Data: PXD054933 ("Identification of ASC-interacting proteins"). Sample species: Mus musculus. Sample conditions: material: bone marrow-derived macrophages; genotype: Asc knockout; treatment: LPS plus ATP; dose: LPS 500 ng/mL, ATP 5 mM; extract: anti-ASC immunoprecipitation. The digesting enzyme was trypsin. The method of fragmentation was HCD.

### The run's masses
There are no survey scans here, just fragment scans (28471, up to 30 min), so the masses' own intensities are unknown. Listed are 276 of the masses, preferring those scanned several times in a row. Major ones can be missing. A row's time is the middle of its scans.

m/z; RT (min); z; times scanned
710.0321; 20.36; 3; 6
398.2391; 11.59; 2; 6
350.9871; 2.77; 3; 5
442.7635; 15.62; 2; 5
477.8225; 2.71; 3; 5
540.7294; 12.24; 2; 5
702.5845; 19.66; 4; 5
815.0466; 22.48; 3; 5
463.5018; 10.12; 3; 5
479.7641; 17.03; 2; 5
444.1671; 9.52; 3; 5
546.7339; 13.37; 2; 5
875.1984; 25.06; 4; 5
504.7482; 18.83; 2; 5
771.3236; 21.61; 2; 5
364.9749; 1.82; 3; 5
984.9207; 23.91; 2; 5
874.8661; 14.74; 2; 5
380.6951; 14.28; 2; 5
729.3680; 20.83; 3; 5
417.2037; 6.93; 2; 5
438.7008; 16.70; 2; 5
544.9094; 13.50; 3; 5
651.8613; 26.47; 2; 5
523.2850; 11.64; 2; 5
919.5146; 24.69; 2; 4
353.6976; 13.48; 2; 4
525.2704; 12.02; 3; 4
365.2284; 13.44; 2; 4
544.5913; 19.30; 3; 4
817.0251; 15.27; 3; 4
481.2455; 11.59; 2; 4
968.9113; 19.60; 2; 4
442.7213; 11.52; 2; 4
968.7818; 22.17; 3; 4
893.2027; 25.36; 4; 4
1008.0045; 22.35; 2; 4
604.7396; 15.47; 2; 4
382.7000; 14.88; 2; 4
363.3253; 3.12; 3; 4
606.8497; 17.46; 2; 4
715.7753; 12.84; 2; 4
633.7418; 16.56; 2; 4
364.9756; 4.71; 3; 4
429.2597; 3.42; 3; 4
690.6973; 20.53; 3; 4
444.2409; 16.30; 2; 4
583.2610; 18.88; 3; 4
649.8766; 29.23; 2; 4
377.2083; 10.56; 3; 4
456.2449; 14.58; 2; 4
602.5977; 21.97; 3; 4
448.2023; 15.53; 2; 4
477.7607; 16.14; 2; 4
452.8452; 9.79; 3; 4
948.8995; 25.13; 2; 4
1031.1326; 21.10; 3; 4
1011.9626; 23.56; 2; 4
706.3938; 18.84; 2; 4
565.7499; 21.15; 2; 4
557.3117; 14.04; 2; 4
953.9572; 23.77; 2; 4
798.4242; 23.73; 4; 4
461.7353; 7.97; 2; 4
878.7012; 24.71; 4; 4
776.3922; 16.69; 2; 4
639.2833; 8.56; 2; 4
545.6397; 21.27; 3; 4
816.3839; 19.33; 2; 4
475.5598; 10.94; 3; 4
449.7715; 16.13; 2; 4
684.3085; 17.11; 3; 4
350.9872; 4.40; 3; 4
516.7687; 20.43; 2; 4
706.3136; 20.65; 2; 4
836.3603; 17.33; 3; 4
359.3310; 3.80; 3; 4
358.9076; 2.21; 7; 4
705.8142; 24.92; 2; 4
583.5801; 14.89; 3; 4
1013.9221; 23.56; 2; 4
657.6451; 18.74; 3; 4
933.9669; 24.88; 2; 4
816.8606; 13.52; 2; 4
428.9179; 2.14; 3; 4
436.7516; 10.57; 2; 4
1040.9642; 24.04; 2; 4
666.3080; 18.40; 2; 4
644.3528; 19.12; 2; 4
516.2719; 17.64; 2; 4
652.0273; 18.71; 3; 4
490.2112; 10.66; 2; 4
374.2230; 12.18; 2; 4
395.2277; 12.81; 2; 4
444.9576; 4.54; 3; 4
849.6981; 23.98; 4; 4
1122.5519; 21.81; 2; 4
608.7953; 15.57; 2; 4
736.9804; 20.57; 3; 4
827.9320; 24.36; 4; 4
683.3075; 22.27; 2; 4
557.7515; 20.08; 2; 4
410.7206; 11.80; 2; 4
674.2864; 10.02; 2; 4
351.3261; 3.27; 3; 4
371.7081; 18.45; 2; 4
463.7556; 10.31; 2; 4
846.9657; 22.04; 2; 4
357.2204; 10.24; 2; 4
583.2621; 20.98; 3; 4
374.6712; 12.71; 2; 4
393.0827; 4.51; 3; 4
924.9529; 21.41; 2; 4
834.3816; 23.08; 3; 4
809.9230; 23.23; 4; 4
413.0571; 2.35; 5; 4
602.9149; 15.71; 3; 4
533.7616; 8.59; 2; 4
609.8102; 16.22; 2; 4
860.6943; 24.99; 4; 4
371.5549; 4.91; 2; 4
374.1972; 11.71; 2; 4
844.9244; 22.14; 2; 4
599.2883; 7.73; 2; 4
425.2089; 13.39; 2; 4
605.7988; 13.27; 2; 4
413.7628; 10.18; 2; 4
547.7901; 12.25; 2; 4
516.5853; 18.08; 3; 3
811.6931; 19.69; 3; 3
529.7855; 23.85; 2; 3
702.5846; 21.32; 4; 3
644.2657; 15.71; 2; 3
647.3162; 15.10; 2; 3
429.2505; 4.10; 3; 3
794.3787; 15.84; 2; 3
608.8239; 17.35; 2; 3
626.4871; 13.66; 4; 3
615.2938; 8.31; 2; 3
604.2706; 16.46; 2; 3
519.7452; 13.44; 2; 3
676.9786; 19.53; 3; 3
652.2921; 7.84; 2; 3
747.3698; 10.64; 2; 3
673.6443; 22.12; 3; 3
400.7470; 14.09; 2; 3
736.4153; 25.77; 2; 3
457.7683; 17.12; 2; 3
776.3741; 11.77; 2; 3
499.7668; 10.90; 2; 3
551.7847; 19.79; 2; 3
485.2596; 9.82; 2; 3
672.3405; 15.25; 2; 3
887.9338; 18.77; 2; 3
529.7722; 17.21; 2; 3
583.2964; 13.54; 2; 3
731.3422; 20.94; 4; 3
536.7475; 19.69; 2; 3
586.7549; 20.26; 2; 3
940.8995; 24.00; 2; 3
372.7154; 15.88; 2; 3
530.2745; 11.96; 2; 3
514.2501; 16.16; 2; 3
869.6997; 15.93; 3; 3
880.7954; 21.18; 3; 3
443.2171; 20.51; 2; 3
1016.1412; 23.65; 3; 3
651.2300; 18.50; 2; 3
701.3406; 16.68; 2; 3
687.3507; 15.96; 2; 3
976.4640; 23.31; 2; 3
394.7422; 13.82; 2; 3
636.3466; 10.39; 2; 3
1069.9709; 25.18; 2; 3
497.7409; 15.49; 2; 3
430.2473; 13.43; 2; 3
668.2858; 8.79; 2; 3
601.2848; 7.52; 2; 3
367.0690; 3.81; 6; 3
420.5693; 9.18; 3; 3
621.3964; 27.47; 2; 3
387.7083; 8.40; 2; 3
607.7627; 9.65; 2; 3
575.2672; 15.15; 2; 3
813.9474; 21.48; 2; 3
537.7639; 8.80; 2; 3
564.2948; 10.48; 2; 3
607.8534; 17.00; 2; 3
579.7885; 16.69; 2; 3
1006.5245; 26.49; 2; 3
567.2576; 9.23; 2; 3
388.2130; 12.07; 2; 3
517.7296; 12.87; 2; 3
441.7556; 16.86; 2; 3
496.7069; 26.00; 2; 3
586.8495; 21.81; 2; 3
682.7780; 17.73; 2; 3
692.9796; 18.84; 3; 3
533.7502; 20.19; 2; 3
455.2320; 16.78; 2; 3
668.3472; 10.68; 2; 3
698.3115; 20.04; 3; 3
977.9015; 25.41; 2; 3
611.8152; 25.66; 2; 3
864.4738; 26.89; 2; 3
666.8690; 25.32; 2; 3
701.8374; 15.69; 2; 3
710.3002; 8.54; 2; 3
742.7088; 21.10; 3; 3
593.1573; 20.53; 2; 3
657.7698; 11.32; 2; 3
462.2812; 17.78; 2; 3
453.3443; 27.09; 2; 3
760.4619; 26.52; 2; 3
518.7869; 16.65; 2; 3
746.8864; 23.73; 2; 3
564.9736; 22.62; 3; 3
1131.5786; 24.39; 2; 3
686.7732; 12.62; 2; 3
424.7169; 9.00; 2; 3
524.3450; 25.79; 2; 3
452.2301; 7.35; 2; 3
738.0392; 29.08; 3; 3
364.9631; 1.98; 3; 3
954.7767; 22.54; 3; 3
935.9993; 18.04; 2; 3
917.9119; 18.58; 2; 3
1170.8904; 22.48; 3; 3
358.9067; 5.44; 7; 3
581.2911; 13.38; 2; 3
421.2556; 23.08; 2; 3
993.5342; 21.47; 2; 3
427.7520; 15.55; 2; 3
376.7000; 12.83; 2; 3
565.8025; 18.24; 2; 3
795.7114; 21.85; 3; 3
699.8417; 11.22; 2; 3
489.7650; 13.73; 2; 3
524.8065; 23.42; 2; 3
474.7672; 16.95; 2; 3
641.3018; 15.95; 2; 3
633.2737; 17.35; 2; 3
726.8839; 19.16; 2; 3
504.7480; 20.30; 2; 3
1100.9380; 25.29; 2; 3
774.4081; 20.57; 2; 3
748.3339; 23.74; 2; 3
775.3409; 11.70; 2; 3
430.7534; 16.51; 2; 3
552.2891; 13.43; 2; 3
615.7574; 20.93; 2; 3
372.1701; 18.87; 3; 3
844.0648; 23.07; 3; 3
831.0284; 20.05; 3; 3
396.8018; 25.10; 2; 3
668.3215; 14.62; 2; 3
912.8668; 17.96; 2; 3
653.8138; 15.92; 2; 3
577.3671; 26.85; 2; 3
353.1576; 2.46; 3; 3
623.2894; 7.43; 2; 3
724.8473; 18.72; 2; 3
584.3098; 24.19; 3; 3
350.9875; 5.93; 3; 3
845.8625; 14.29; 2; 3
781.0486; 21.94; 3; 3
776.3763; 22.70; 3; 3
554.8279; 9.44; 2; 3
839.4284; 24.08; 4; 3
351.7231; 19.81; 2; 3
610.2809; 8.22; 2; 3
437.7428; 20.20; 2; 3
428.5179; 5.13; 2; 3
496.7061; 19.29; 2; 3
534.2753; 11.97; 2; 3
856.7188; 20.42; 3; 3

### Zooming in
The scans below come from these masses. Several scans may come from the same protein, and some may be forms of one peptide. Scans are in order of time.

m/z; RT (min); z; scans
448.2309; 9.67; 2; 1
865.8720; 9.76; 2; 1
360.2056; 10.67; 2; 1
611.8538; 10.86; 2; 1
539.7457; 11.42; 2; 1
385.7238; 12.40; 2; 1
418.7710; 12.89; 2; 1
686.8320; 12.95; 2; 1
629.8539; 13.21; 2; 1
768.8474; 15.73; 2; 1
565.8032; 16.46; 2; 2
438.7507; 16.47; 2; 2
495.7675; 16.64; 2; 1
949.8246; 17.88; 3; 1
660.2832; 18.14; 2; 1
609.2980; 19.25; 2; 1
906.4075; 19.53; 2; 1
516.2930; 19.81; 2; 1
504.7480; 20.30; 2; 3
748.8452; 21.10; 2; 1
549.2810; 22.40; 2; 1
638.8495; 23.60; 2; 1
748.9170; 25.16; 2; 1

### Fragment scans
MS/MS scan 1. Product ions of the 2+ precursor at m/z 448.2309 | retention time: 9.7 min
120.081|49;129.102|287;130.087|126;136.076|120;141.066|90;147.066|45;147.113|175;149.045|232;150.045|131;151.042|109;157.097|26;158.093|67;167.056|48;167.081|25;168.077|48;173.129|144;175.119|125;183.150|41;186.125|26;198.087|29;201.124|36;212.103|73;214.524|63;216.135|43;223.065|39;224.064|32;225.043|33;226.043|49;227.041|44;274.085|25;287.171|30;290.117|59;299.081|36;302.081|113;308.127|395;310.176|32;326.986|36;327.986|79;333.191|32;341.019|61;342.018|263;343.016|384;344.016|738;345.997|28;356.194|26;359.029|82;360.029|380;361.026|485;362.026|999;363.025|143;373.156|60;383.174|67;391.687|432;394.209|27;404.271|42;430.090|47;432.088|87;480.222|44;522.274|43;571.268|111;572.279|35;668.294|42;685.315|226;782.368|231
Top candidate: LPNSSSYK, 0.99
Source protein: E3 ubiquitin-protein ligase RNF213 (Rnf213, E9Q555)
Labelled peaks:
- 391.69: y(7)^2
- 129.10: y(1)-18
- 782.37: y(7)
- 685.32: y(6)
- 147.11: y(1)
- 130.09: y(1)-17
- 136.08: immonium Y
- 571.27: y(5)
- 383.17: y(7)-17^2
- 668.29: y(6)-17
- 183.15: a(2)
- 310.18: y(2)
- 394.21: b(4)-18

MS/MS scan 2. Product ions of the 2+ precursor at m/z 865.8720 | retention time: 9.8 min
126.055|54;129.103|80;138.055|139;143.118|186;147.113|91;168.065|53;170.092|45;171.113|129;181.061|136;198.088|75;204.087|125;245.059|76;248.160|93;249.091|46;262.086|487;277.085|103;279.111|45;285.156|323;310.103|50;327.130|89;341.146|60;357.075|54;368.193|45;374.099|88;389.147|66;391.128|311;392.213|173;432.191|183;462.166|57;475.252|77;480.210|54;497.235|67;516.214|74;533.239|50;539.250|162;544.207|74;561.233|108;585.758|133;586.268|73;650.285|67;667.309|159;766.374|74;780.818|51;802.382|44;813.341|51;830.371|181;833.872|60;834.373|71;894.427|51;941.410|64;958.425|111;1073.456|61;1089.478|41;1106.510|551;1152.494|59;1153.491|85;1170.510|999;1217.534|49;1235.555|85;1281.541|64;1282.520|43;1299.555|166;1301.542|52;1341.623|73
Top candidate: AVNM(ox)EPDQYQM(ox)GSTK, 0.99
Source protein: Myosin IF (Myo1f, Q8CG29)
Labelled peaks:
- 1170.51: y(10)
- 1106.51: y(10)-64
- 262.09: int. NM(ox)
- 285.16: b(3)
- 391.13: int. NM(ox)E
- 143.12: a(2)
- 432.19: b(4)
- 830.37: y(7)
- 392.21: y(4)
- 1299.56: y(11)
- 539.25: y(5)
- 667.31: y(6)
- 585.76: y(10)^2
- 171.11: b(2)
- 958.43: y(8)
- 561.23: b(5)
- 277.09: int. M(ox)E
- 248.16: y(2)
- 147.11: y(1)
- 1235.56: y(11)-64
- 1153.49: y(10)-17
- 129.10: y(1)-18
- 475.25: y(5)-64
- 766.37: y(7)-64
- 544.21: b(5)-17
- 834.37: prec-64^2 13C
- 650.29: y(11)^2
- 497.24: b(5)-64
- 1281.54: y(11)-18
- 941.41: y(8)-17
- 1073.46: y(9)
- 833.87: prec-64^2
- 341.15: int. PDQ
- 1152.49: y(10)-18
- 780.82: y(13)^2
- 813.34: y(7)-17
- 894.43: y(8)-64
- 533.24: a(5)
- 249.09: int. M(ox)E-28
- 368.19: b(4)-64
- 1282.52: y(11)-17

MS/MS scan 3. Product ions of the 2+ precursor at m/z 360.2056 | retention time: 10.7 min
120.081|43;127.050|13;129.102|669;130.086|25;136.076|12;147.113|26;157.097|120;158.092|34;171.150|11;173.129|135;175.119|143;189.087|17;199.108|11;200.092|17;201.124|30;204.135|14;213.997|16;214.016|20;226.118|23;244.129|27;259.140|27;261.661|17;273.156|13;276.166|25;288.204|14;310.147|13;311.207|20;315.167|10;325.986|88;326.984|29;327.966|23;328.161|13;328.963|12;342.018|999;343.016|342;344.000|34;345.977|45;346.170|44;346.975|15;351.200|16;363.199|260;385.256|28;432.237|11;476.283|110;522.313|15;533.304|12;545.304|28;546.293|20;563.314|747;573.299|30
Top candidate: GVSLSTR, 0.99
Source protein: Myosin IF (Myo1f, Q8CG29)
Labelled peaks:
- 563.31: y(5)
- 129.10: a(2)
- 363.20: y(3)
- 175.12: y(1)
- 173.13: int. SL-28
- 157.10: b(2)
- 476.28: y(4)
- 346.17: y(3)-17
- 158.09: y(1)-17
- 201.12: int. SL
- 259.14: y(2)-17
- 244.13: b(3)
- 276.17: y(2)
- 226.12: b(3)-18
- 546.29: y(5)-17
- 189.09: int. ST
- 351.20: prec-18^2
- 273.16: y(5)-18^2

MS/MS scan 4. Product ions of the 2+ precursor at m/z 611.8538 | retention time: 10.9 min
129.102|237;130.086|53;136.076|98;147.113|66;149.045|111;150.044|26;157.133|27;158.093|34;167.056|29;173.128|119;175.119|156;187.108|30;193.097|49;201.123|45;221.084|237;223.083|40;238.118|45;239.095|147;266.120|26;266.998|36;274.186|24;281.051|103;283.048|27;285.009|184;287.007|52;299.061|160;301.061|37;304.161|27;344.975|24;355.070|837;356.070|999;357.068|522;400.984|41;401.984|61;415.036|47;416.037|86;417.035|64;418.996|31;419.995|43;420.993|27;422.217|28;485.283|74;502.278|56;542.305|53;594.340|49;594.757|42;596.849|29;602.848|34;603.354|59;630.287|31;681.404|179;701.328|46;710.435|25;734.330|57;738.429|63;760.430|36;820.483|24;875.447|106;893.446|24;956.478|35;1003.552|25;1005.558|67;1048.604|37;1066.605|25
Top candidate: SIGQRPVPGVGR, 0.75
Source protein: Myosin IF (Myo1f, Q8CG29), if the peptide is right
Labelled peaks:
- 681.40: y(7)
- 175.12: y(1)
- 173.13: a(2)
- 485.28: y(5)
- 1005.56: y(10)-17
- 738.43: b(7)
- 542.31: b(5)
- 201.12: b(2)
- 602.85: prec-18^2
- 158.09: y(1)-17
- 710.44: a(7)
- 820.48: y(8)-17

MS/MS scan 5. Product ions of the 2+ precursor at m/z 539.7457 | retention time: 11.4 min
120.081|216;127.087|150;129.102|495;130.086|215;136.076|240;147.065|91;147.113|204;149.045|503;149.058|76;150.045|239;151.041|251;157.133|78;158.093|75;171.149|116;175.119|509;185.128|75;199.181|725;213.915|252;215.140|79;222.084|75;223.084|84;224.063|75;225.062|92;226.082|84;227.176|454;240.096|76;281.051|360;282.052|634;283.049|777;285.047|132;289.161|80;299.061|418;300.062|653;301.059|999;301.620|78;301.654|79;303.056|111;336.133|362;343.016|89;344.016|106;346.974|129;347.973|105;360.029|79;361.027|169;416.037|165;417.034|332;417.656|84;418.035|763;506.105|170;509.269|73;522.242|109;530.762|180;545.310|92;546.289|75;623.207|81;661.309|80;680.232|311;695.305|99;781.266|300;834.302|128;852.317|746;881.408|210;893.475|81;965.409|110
Top candidate: LLATGGDDC[+58.0055]R, 0.90
Source protein: Katanin p80 WD40 repeat-containing subunit B1 (Katnb1, Q8BG40)
Labelled peaks:
- 852.32: y(8)
- 199.18: a(2)
- 175.12: y(1)
- 227.18: b(2)
- 336.13: y(2)
- 680.23: y(6)
- 834.30: y(8)-18
- 965.41: y(9)
- 417.66: y(8)-18^2
- 623.21: y(5)
- 158.09: y(1)-17

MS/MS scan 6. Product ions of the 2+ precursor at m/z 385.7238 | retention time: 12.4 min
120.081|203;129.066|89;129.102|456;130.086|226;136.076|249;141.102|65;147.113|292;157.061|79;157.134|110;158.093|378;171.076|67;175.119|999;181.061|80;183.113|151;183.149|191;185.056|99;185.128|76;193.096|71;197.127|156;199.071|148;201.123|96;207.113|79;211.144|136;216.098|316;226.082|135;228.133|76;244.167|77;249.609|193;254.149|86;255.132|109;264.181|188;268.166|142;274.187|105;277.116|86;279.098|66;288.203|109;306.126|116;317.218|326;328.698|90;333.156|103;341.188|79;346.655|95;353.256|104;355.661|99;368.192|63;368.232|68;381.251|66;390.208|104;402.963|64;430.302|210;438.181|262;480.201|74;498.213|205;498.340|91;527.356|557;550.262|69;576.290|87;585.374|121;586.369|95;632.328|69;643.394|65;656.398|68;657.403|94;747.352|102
Top candidate: NEPIGLK, 0.98
Source protein: Katanin p80 WD40 repeat-containing subunit B1 (Katnb1, Q8BG40)
Labelled peaks:
- 527.36: y(5)
- 129.10: y(1)-18
- 317.22: y(3)
- 216.10: a(2)
- 147.11: y(1)
- 130.09: y(1)-17
- 430.30: y(4)
- 264.18: y(5)^2
- 268.17: int. PIG
- 226.08: b(2)-18
- 656.40: y(6)
- 381.25: int. PIGL

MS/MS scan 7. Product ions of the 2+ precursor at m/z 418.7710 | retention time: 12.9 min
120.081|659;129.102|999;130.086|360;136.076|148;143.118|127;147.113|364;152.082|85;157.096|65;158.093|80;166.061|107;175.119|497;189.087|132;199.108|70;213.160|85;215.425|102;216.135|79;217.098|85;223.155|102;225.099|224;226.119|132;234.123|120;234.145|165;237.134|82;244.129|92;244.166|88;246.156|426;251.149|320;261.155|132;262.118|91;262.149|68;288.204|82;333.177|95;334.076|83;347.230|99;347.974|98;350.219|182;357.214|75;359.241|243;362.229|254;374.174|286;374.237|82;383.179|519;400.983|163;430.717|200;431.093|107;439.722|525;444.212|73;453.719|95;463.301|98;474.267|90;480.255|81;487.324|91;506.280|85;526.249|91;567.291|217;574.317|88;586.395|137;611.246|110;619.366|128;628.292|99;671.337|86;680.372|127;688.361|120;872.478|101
Top candidate: LHVLLNK, 0.99
Source protein: E3 ubiquitin-protein ligase RNF213 (Rnf213, E9Q555)
Labelled peaks:
- 129.10: y(1)-18
- 147.11: y(1)
- 130.09: y(1)-17
- 251.15: b(2)
- 362.23: y(6)^2
- 350.22: b(3)
- 586.40: y(5)
- 261.16: y(2)
- 223.16: a(2)
- 463.30: b(4)
- 244.13: y(2)-17
- 487.32: y(4)
- 244.17: y(4)^2
- 374.24: y(3)
- 357.21: y(3)-17

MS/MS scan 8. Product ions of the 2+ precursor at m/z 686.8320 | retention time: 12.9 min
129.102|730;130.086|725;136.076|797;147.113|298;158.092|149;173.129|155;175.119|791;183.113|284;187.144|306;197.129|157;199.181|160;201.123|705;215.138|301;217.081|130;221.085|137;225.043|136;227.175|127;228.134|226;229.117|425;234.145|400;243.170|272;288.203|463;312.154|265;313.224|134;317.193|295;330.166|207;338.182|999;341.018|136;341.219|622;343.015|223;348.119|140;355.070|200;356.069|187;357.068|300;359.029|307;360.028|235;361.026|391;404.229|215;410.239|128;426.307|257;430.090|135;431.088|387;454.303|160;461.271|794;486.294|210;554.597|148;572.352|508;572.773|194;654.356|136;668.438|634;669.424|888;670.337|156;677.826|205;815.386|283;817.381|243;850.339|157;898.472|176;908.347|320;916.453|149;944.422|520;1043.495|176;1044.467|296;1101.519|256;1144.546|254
Top candidate: EVTVEC[+58.0055]HIAGTR, 0.90
Source protein: Sodium/potassium-transporting ATPase subunit beta-3 (Atp1b3, P97370)
Labelled peaks:
- 175.12: y(1)
- 201.12: a(2)
- 944.42: y(8)
- 229.12: b(2)
- 815.39: y(7)
- 312.15: b(3)-18
- 1144.55: y(10)
- 404.23: y(4)
- 330.17: b(3)
- 677.83: prec-18^2
- 572.77: y(10)^2
- 1043.50: y(9)
- 158.09: y(1)-17
- 654.36: y(6)

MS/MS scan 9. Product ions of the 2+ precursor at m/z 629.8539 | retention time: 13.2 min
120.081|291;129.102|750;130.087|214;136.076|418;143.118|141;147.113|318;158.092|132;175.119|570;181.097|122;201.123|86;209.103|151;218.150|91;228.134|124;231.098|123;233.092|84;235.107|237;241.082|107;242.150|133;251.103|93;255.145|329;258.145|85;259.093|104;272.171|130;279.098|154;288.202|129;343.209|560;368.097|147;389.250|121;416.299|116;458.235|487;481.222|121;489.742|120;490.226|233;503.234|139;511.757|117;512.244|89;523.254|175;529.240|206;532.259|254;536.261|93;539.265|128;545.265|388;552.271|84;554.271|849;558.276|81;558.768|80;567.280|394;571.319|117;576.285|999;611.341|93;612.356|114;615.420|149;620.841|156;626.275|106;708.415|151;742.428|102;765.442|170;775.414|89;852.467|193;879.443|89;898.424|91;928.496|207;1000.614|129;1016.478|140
Top candidate: EEASNILLNKK, 0.90
Source protein: Myosin IF (Myo1f, Q8CG29)
Labelled peaks:
- 129.10: y(1)-18
- 147.11: y(1)
- 130.09: y(1)-17
- 620.84: prec-18^2
- 615.42: y(5)
- 1000.61: y(9)
- 231.10: a(2)
- 389.25: y(3)
- 241.08: b(2)-18
- 626.28: b(6)-18
- 259.09: b(2)

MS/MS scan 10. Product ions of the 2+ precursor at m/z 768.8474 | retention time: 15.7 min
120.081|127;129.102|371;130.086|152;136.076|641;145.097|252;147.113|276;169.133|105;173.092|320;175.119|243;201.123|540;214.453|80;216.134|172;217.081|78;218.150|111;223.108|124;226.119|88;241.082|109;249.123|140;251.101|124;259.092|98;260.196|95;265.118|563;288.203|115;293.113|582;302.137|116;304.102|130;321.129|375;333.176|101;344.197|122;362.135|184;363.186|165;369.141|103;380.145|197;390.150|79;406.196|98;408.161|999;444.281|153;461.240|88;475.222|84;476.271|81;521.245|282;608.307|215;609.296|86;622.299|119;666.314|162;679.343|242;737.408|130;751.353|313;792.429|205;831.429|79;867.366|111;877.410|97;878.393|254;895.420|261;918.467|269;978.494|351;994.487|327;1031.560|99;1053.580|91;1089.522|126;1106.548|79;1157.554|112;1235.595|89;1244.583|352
Top candidate: YESYVQTGC[+58.0055]TSLK, 0.90
Source protein: Katanin p80 WD40 repeat-containing subunit B1 (Katnb1, Q8BG40)
Labelled peaks:
- 136.08: immonium Y
- 293.11: b(2)
- 265.12: a(2)
- 129.10: y(1)-18
- 1244.58: y(11)
- 994.49: y(9)
- 147.11: y(1)
- 895.42: y(8)
- 878.39: y(8)-17
- 380.15: b(3)
- 362.14: b(3)-18
- 666.31: y(6)
- 130.09: y(1)-17
- 1157.55: y(10)
- 877.41: y(8)-18
- 260.20: y(2)
- 609.30: y(5)
Further peaks fit a co-eluting peptide: TAEEQGELAFQDAK (2+), giving b(2) 173.09, y(2) 218.15, b(3) 302.14, y(3) 333.18, y(5) 608.31, y(6) 679.34, y(7) 792.43, y(9) 978.49, y(10) 1106.55, y(11) 1235.60

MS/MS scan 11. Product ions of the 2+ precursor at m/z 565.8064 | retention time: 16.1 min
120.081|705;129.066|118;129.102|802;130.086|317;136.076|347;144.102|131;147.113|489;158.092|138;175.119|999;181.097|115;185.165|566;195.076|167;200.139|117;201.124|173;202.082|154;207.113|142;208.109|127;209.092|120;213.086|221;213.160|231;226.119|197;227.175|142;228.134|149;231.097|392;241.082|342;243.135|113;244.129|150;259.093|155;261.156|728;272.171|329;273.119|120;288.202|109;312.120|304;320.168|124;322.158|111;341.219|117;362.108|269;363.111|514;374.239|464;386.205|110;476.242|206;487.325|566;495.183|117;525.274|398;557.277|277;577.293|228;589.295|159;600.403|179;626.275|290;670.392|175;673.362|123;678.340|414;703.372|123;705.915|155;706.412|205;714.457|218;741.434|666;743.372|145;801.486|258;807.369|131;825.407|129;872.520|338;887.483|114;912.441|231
Compared with scan 9, this peptide measures about 128.09 Da lighter. Recurring here: scan 9's b(2) and y(1). Shifted by that mass: scan 9's y(3) to 261.16 (y(2) here), y(5) to 487.33 (y(4) here), y(9) to 872.52 (y(8) here).
Top candidate: EEASNILLNK, 0.99
Source protein: Myosin IF (Myo1f, Q8CG29)
Labelled peaks:
- 129.10: y(1)-18
- 261.16: y(2)
- 487.33: y(4)
- 147.11: y(1)
- 374.24: y(3)
- 231.10: a(2)
- 241.08: b(2)-18
- 872.52: y(8)
- 130.09: y(1)-17
- 312.12: b(3)-18
- 626.28: b(6)-18
- 801.49: y(7)
- 714.46: y(6)
- 600.40: y(5)
- 259.09: b(2)
- 244.13: y(2)-17
- 273.12: int. ASN
- 341.22: int. NIL
- 386.21: int. ASNI

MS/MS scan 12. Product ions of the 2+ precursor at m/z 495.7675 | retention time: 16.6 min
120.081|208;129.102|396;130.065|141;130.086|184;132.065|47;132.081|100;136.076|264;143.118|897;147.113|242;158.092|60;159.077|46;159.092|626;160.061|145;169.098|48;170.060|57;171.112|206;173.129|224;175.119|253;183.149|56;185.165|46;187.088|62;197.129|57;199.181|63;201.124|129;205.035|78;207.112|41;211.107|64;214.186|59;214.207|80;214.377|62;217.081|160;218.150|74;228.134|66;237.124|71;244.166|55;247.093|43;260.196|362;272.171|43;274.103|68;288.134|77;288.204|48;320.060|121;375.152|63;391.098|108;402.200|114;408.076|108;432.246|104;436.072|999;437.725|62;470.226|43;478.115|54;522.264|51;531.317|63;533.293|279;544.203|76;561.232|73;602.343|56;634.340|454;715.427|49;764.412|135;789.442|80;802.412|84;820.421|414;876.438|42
Top candidate: AVWTTGDIK, 0.99
Source protein: Katanin p80 WD40 repeat-containing subunit B1 (Katnb1, Q8BG40)
Labelled peaks:
- 143.12: a(2)
- 159.09: immonium W
- 634.34: y(6)
- 820.42: y(7)
- 129.10: y(1)-18
- 260.20: y(2)
- 533.29: y(5)
- 147.11: y(1)
- 171.11: b(2)
- 130.09: y(1)-17
- 402.20: y(7)-17^2
- 432.25: y(4)
- 802.41: y(7)-18
- 288.13: int. WT
- 274.10: int. TGD
- 375.15: int. TTGD
- 159.08: int. TG

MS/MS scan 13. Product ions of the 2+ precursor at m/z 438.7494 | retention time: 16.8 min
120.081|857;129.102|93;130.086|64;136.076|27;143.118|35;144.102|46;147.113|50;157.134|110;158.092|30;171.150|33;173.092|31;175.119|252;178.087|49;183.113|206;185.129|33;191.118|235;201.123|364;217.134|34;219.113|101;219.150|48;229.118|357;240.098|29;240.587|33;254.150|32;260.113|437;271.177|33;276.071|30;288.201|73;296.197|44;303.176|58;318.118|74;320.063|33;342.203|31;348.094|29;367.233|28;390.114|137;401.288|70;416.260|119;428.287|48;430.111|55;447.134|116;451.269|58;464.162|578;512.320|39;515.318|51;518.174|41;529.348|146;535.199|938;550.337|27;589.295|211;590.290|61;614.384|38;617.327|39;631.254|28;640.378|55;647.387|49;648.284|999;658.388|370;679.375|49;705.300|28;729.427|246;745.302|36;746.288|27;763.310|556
Top candidate: FAEQLIR, 0.99
Source protein: Deoxynucleoside triphosphate triphosphohydrolase SAMHD1 (Samhd1, Q60710)
Labelled peaks:
- 120.08: immonium F
- 658.39: y(5)
- 175.12: y(1)
- 729.43: y(6)
- 191.12: a(2)
- 589.30: b(5)
- 529.35: y(4)
- 219.11: b(2)
- 288.20: y(2)
- 401.29: y(3)
- 640.38: y(5)-18
- 512.32: y(4)-17
- 271.18: y(2)-17
- 158.09: y(1)-17

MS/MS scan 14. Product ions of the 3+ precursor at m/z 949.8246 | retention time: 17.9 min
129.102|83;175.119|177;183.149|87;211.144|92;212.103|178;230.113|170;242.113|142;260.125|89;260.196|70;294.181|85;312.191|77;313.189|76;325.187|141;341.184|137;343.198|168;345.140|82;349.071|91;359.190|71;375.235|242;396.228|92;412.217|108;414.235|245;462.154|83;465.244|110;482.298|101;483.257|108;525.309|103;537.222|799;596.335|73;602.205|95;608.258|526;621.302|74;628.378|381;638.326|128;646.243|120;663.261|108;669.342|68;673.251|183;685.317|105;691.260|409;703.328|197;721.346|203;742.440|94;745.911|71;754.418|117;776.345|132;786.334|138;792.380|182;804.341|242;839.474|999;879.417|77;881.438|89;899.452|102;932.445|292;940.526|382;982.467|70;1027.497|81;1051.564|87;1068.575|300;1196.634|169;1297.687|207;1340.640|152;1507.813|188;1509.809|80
Top candidate: TGTVTQDPVQANQPLTQQTPNPGVSLR, 0.99
Source protein: Katanin p80 WD40 repeat-containing subunit B1 (Katnb1, Q8BG40)
Labelled peaks:
- 839.47: y(8)
- 940.53: y(9)
- 628.38: y(6)
- 1068.58: y(10)
- 375.24: y(3)
- 1297.69: y(12)
- 703.33: b(7)
- 1507.81: y(14)
- 212.10: int. PN
- 175.12: y(1)
- 230.11: int. TQ
- 1196.63: y(11)
- 343.20: int. LTQ
- 1340.64: b(13)
- 242.11: b(3)-18
- 325.19: int. PVQ
- 341.18: b(4)-18
- 638.33: int. PVQANQ
- 754.42: y(14)^2
- 465.24: int. PNPGV
- 685.32: b(7)-18
- 899.45: b(9)
- 396.23: int. PVQA
- 211.14: int. PL
- 260.13: b(3)
- 881.44: b(9)-18
- 183.15: int. PL-28
- 1051.56: y(10)-17
- 294.18: int. PLT-18
- 345.14: int. TQD
- 1027.50: b(10)
- 312.19: int. PLT
- 745.91: y(14)-17^2
- 359.19: b(4)

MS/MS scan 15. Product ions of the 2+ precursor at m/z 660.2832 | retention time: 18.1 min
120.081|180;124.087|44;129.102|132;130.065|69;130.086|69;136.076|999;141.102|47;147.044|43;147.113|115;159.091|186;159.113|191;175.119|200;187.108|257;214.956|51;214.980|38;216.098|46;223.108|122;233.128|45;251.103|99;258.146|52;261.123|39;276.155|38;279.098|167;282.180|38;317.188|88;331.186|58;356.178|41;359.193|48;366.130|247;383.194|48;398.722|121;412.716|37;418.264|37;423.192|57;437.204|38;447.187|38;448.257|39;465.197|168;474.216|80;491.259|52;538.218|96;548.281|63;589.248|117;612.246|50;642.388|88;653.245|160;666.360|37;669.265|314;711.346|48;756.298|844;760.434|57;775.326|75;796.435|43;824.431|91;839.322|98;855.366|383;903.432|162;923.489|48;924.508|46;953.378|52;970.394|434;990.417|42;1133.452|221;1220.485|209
Top candidate: VSYDVSGFC[+58.0055]ER, 0.90
Source protein: Myosin IF (Myo1f, Q8CG29)
Labelled peaks:
- 136.08: immonium Y
- 756.30: y(6)
- 970.39: y(8)
- 855.37: y(7)
- 669.27: y(5)
- 187.11: b(2)
- 366.13: int. SYD
- 1133.45: y(9)
- 1220.49: y(10)
- 175.12: y(1)
- 159.11: a(2)
- 120.08: immonium F
- 465.20: b(4)
- 279.10: int. YD
- 223.11: int. SY-28
- 251.10: int. SY
- 612.25: y(4)
- 437.20: a(4)
- 447.19: b(4)-18

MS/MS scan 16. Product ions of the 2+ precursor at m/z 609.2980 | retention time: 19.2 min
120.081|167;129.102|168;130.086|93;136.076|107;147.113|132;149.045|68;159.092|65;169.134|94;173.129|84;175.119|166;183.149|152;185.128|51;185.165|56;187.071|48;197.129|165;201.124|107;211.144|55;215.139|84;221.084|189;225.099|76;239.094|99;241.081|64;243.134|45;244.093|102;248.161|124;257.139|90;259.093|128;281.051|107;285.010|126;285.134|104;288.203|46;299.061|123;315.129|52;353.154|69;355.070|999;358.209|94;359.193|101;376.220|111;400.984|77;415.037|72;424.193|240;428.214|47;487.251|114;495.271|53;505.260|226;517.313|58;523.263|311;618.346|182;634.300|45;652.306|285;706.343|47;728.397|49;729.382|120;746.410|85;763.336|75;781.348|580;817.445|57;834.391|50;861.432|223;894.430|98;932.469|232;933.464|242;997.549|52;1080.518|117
Top candidate: HFVQWC[+58.0055]ALR, 0.90
Source protein: Deoxynucleoside triphosphate triphosphohydrolase SAMHD1 (Samhd1, Q60710)
Labelled peaks:
- 933.46: y(7)
- 120.08: immonium F
- 175.12: y(1)
- 1080.52: y(8)
- 285.13: b(2)
- 257.14: a(2)
- 159.09: immonium W
- 834.39: y(6)
- 706.34: y(5)
- 288.20: y(2)

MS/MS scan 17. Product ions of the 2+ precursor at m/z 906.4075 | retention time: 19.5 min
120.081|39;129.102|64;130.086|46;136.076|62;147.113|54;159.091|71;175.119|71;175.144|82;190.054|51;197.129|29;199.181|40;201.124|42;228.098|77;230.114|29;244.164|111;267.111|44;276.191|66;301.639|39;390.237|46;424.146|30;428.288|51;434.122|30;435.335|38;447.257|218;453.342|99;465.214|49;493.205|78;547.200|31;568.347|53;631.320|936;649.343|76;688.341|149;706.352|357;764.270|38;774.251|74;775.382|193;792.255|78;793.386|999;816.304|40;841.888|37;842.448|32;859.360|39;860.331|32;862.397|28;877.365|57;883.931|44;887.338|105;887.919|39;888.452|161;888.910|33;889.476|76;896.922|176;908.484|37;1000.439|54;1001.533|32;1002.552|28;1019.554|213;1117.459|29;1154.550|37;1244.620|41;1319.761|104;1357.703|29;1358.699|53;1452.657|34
Top candidate: not identified

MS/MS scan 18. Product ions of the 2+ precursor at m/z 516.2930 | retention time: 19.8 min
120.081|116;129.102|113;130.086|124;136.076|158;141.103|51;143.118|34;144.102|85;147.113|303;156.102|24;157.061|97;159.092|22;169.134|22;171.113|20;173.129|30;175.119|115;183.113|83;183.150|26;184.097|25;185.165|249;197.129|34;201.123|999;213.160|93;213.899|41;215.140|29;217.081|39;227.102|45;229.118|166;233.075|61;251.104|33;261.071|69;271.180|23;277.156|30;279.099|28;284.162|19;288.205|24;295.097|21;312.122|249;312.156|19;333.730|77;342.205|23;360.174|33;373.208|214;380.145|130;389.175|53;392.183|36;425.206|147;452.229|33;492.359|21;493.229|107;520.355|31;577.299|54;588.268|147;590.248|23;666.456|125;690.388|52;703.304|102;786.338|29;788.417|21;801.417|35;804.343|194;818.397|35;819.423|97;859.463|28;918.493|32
Top candidate: LVEIGFPEK, 0.99
Source protein: E3 ubiquitin-protein ligase RNF213 (Rnf213, E9Q555)
Labelled peaks:
- 147.11: y(1)
- 185.17: a(2)
- 373.21: y(3)
- 130.09: y(1)-17
- 120.08: immonium F
- 129.10: y(1)-18
- 819.42: y(7)
- 213.16: b(2)
- 577.30: y(5)
- 690.39: y(6)
- 801.42: y(7)-18
- 918.49: y(8)
- 342.21: b(3)

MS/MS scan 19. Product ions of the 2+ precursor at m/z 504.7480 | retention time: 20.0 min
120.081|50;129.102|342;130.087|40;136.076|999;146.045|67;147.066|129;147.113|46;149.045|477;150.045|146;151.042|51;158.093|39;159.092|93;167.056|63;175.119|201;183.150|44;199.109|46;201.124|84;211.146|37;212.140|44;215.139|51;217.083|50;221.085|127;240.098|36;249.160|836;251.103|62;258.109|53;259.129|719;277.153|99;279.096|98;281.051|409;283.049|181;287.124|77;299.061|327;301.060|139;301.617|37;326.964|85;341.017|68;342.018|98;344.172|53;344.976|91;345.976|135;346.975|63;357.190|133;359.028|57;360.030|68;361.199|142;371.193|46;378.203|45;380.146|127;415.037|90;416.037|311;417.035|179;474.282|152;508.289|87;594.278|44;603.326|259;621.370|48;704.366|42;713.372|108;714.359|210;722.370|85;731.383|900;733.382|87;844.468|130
Top candidate: unassigned

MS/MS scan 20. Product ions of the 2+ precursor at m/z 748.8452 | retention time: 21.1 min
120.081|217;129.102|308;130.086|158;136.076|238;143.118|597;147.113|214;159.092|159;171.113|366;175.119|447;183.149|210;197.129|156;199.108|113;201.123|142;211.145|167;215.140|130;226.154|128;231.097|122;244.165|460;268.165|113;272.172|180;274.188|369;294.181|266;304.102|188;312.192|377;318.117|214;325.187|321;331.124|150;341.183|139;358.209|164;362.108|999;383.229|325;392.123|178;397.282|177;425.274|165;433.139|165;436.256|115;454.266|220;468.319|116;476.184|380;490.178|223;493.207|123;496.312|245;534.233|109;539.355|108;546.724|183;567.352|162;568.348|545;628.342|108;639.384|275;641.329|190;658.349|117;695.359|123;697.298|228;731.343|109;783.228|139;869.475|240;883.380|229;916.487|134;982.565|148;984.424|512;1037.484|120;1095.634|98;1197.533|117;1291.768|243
Top candidate: GLENVTWYTC[+58.0055]PR, 0.90
Source protein: E3 ubiquitin-protein ligase RNF213 (Rnf213, E9Q555)
Labelled peaks:
- 143.12: a(2)
- 984.42: y(7)
- 175.12: y(1)
- 171.11: b(2)
- 136.08: immonium Y
- 883.38: y(6)
- 697.30: y(5)
- 272.17: y(2)
- 159.09: immonium W
- 1197.53: y(9)
- 534.23: y(4)

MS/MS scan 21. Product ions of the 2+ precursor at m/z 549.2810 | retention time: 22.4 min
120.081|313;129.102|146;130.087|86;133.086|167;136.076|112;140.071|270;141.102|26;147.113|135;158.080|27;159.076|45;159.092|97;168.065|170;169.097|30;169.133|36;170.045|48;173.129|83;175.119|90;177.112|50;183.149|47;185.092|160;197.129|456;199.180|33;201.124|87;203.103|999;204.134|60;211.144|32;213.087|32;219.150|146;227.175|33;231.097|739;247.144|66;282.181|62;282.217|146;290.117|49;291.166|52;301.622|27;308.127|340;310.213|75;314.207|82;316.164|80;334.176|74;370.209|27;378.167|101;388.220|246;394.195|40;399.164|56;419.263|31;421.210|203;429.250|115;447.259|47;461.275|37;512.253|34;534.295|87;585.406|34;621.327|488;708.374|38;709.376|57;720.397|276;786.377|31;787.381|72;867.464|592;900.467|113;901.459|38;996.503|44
Top candidate: TEFVSLLC[+58.0055]K, 0.90
Source protein: Myosin IF (Myo1f, Q8CG29)
Labelled peaks:
- 203.10: a(2)
- 231.10: b(2)
- 867.46: y(7)
- 621.33: y(5)
- 308.13: y(2)
- 120.08: immonium F
- 720.40: y(6)
- 421.21: y(3)
- 129.10: y(1)-18
- 219.15: int. FV-28
- 147.11: y(1)
- 378.17: b(3)
- 534.30: y(4)
- 201.12: int. SL
- 130.09: y(1)-17
- 173.13: int. SL-28
- 314.21: int. SLL
- 316.16: int. FVS-18
- 334.18: int. FVS
- 247.14: int. FV
- 290.12: y(2)-18
- 447.26: int. FVSL
- 996.50: y(8)
- 227.18: int. LL
- 199.18: int. LL-28
- 213.09: b(2)-18

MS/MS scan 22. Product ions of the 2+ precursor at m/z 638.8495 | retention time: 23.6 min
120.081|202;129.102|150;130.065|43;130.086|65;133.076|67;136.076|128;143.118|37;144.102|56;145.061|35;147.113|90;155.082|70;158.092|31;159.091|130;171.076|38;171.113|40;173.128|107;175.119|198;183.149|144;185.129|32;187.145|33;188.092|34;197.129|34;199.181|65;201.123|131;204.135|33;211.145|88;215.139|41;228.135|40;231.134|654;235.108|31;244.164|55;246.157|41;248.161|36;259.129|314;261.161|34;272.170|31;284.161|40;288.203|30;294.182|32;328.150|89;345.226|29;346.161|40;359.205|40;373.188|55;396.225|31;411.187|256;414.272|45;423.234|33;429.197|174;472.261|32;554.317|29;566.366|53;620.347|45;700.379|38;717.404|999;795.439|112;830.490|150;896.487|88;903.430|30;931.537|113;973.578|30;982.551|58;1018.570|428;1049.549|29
Top candidate: not identified

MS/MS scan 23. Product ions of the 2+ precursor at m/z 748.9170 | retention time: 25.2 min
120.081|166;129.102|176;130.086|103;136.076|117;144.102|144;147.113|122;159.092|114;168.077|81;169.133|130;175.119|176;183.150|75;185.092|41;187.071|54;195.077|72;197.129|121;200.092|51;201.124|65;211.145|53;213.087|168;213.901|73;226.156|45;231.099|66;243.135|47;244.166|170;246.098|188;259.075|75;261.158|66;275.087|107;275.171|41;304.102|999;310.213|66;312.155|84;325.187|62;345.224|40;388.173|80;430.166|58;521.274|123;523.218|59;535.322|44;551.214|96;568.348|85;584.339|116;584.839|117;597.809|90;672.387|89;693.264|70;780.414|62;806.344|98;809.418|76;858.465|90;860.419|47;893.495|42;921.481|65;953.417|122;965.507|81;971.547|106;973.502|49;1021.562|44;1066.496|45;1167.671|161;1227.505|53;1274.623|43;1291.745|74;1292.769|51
Top candidate: ETVPVLWHFLQK, 0.99
Source protein: E3 ubiquitin-protein ligase RNF213 (Rnf213, E9Q555)
Labelled peaks:
- 129.10: y(1)-18
- 213.09: b(2)-18
- 120.08: immonium F
- 1167.67: y(9)
- 147.11: y(1)
- 584.84: y(9)^2 13C
- 584.34: y(9)^2
- 159.09: immonium W
- 971.55: y(7)
- 130.09: y(1)-17
- 858.47: y(6)
- 672.39: y(5)
- 312.16: b(3)-18
- 310.21: int. PVL
- 231.10: b(2)
- 535.32: y(4)
- 275.17: y(2)

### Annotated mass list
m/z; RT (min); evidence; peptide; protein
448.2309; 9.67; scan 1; LPNSSSYK; Rnf213
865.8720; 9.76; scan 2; AVNM(ox)EPDQYQM(ox)GSTK; Myo1f
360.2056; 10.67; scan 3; GVSLSTR; Myo1f
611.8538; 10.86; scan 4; SIGQRPVPGVGR (uncertain); Myo1f, if the peptide is right
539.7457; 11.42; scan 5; LLATGGDDC[+58.0055]R; Katnb1
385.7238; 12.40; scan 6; NEPIGLK; Katnb1
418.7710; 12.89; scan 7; LHVLLNK; Rnf213
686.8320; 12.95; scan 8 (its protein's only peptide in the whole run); EVTVEC[+58.0055]HIAGTR; Atp1b3 (rests on one peptide)
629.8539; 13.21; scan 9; EEASNILLNKK; Myo1f
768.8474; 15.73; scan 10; YESYVQTGC[+58.0055]TSLK; Katnb1
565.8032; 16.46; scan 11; EEASNILLNK; Myo1f
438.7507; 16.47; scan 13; FAEQLIR; Samhd1
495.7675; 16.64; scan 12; AVWTTGDIK; Katnb1
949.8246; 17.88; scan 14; TGTVTQDPVQANQPLTQQTPNPGVSLR; Katnb1
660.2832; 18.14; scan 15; VSYDVSGFC[+58.0055]ER; Myo1f
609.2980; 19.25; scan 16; HFVQWC[+58.0055]ALR; Samhd1
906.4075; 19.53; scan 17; unassigned; -
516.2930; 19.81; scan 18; LVEIGFPEK; Rnf213
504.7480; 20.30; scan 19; unassigned; -
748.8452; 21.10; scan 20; GLENVTWYTC[+58.0055]PR; Rnf213
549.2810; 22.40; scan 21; TEFVSLLC[+58.0055]K; Myo1f
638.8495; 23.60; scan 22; unassigned; -
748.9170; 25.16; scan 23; ETVPVLWHFLQK; Rnf213

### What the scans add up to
- Scans 1, 7, 18, 20 and 23: 5 peptides of E3 ubiquitin-protein ligase RNF213 (Rnf213, E9Q555). These scans cover residues 915-923, 1175-1182, 3531-3537, 4442-4453 and 4706-4717 of its 5148 residues.
- Scans 2, 3, 9, 11, 15 and 21: 6 peptides of Myosin IF (Myo1f, Q8CG29). These scans cover residues 509-519, 659-673, 718-728, 821-827 and 849-857 of its 1098 residues. Scan 4 may belong here too.
- Scans 5, 6, 10, 12 and 14: 5 peptides of Katanin p80 WD40 repeat-containing subunit B1 (Katnb1, Q8BG40). These scans cover residues 35-44, 308-334, 463-469, 517-525 and 574-586 of its 658 residues.
- Scans 13 and 16: 2 peptides of Deoxynucleoside triphosphate triphosphohydrolase SAMHD1 (Samhd1, Q60710). These scans cover residues 587-593 and 610-618 of its 658 residues.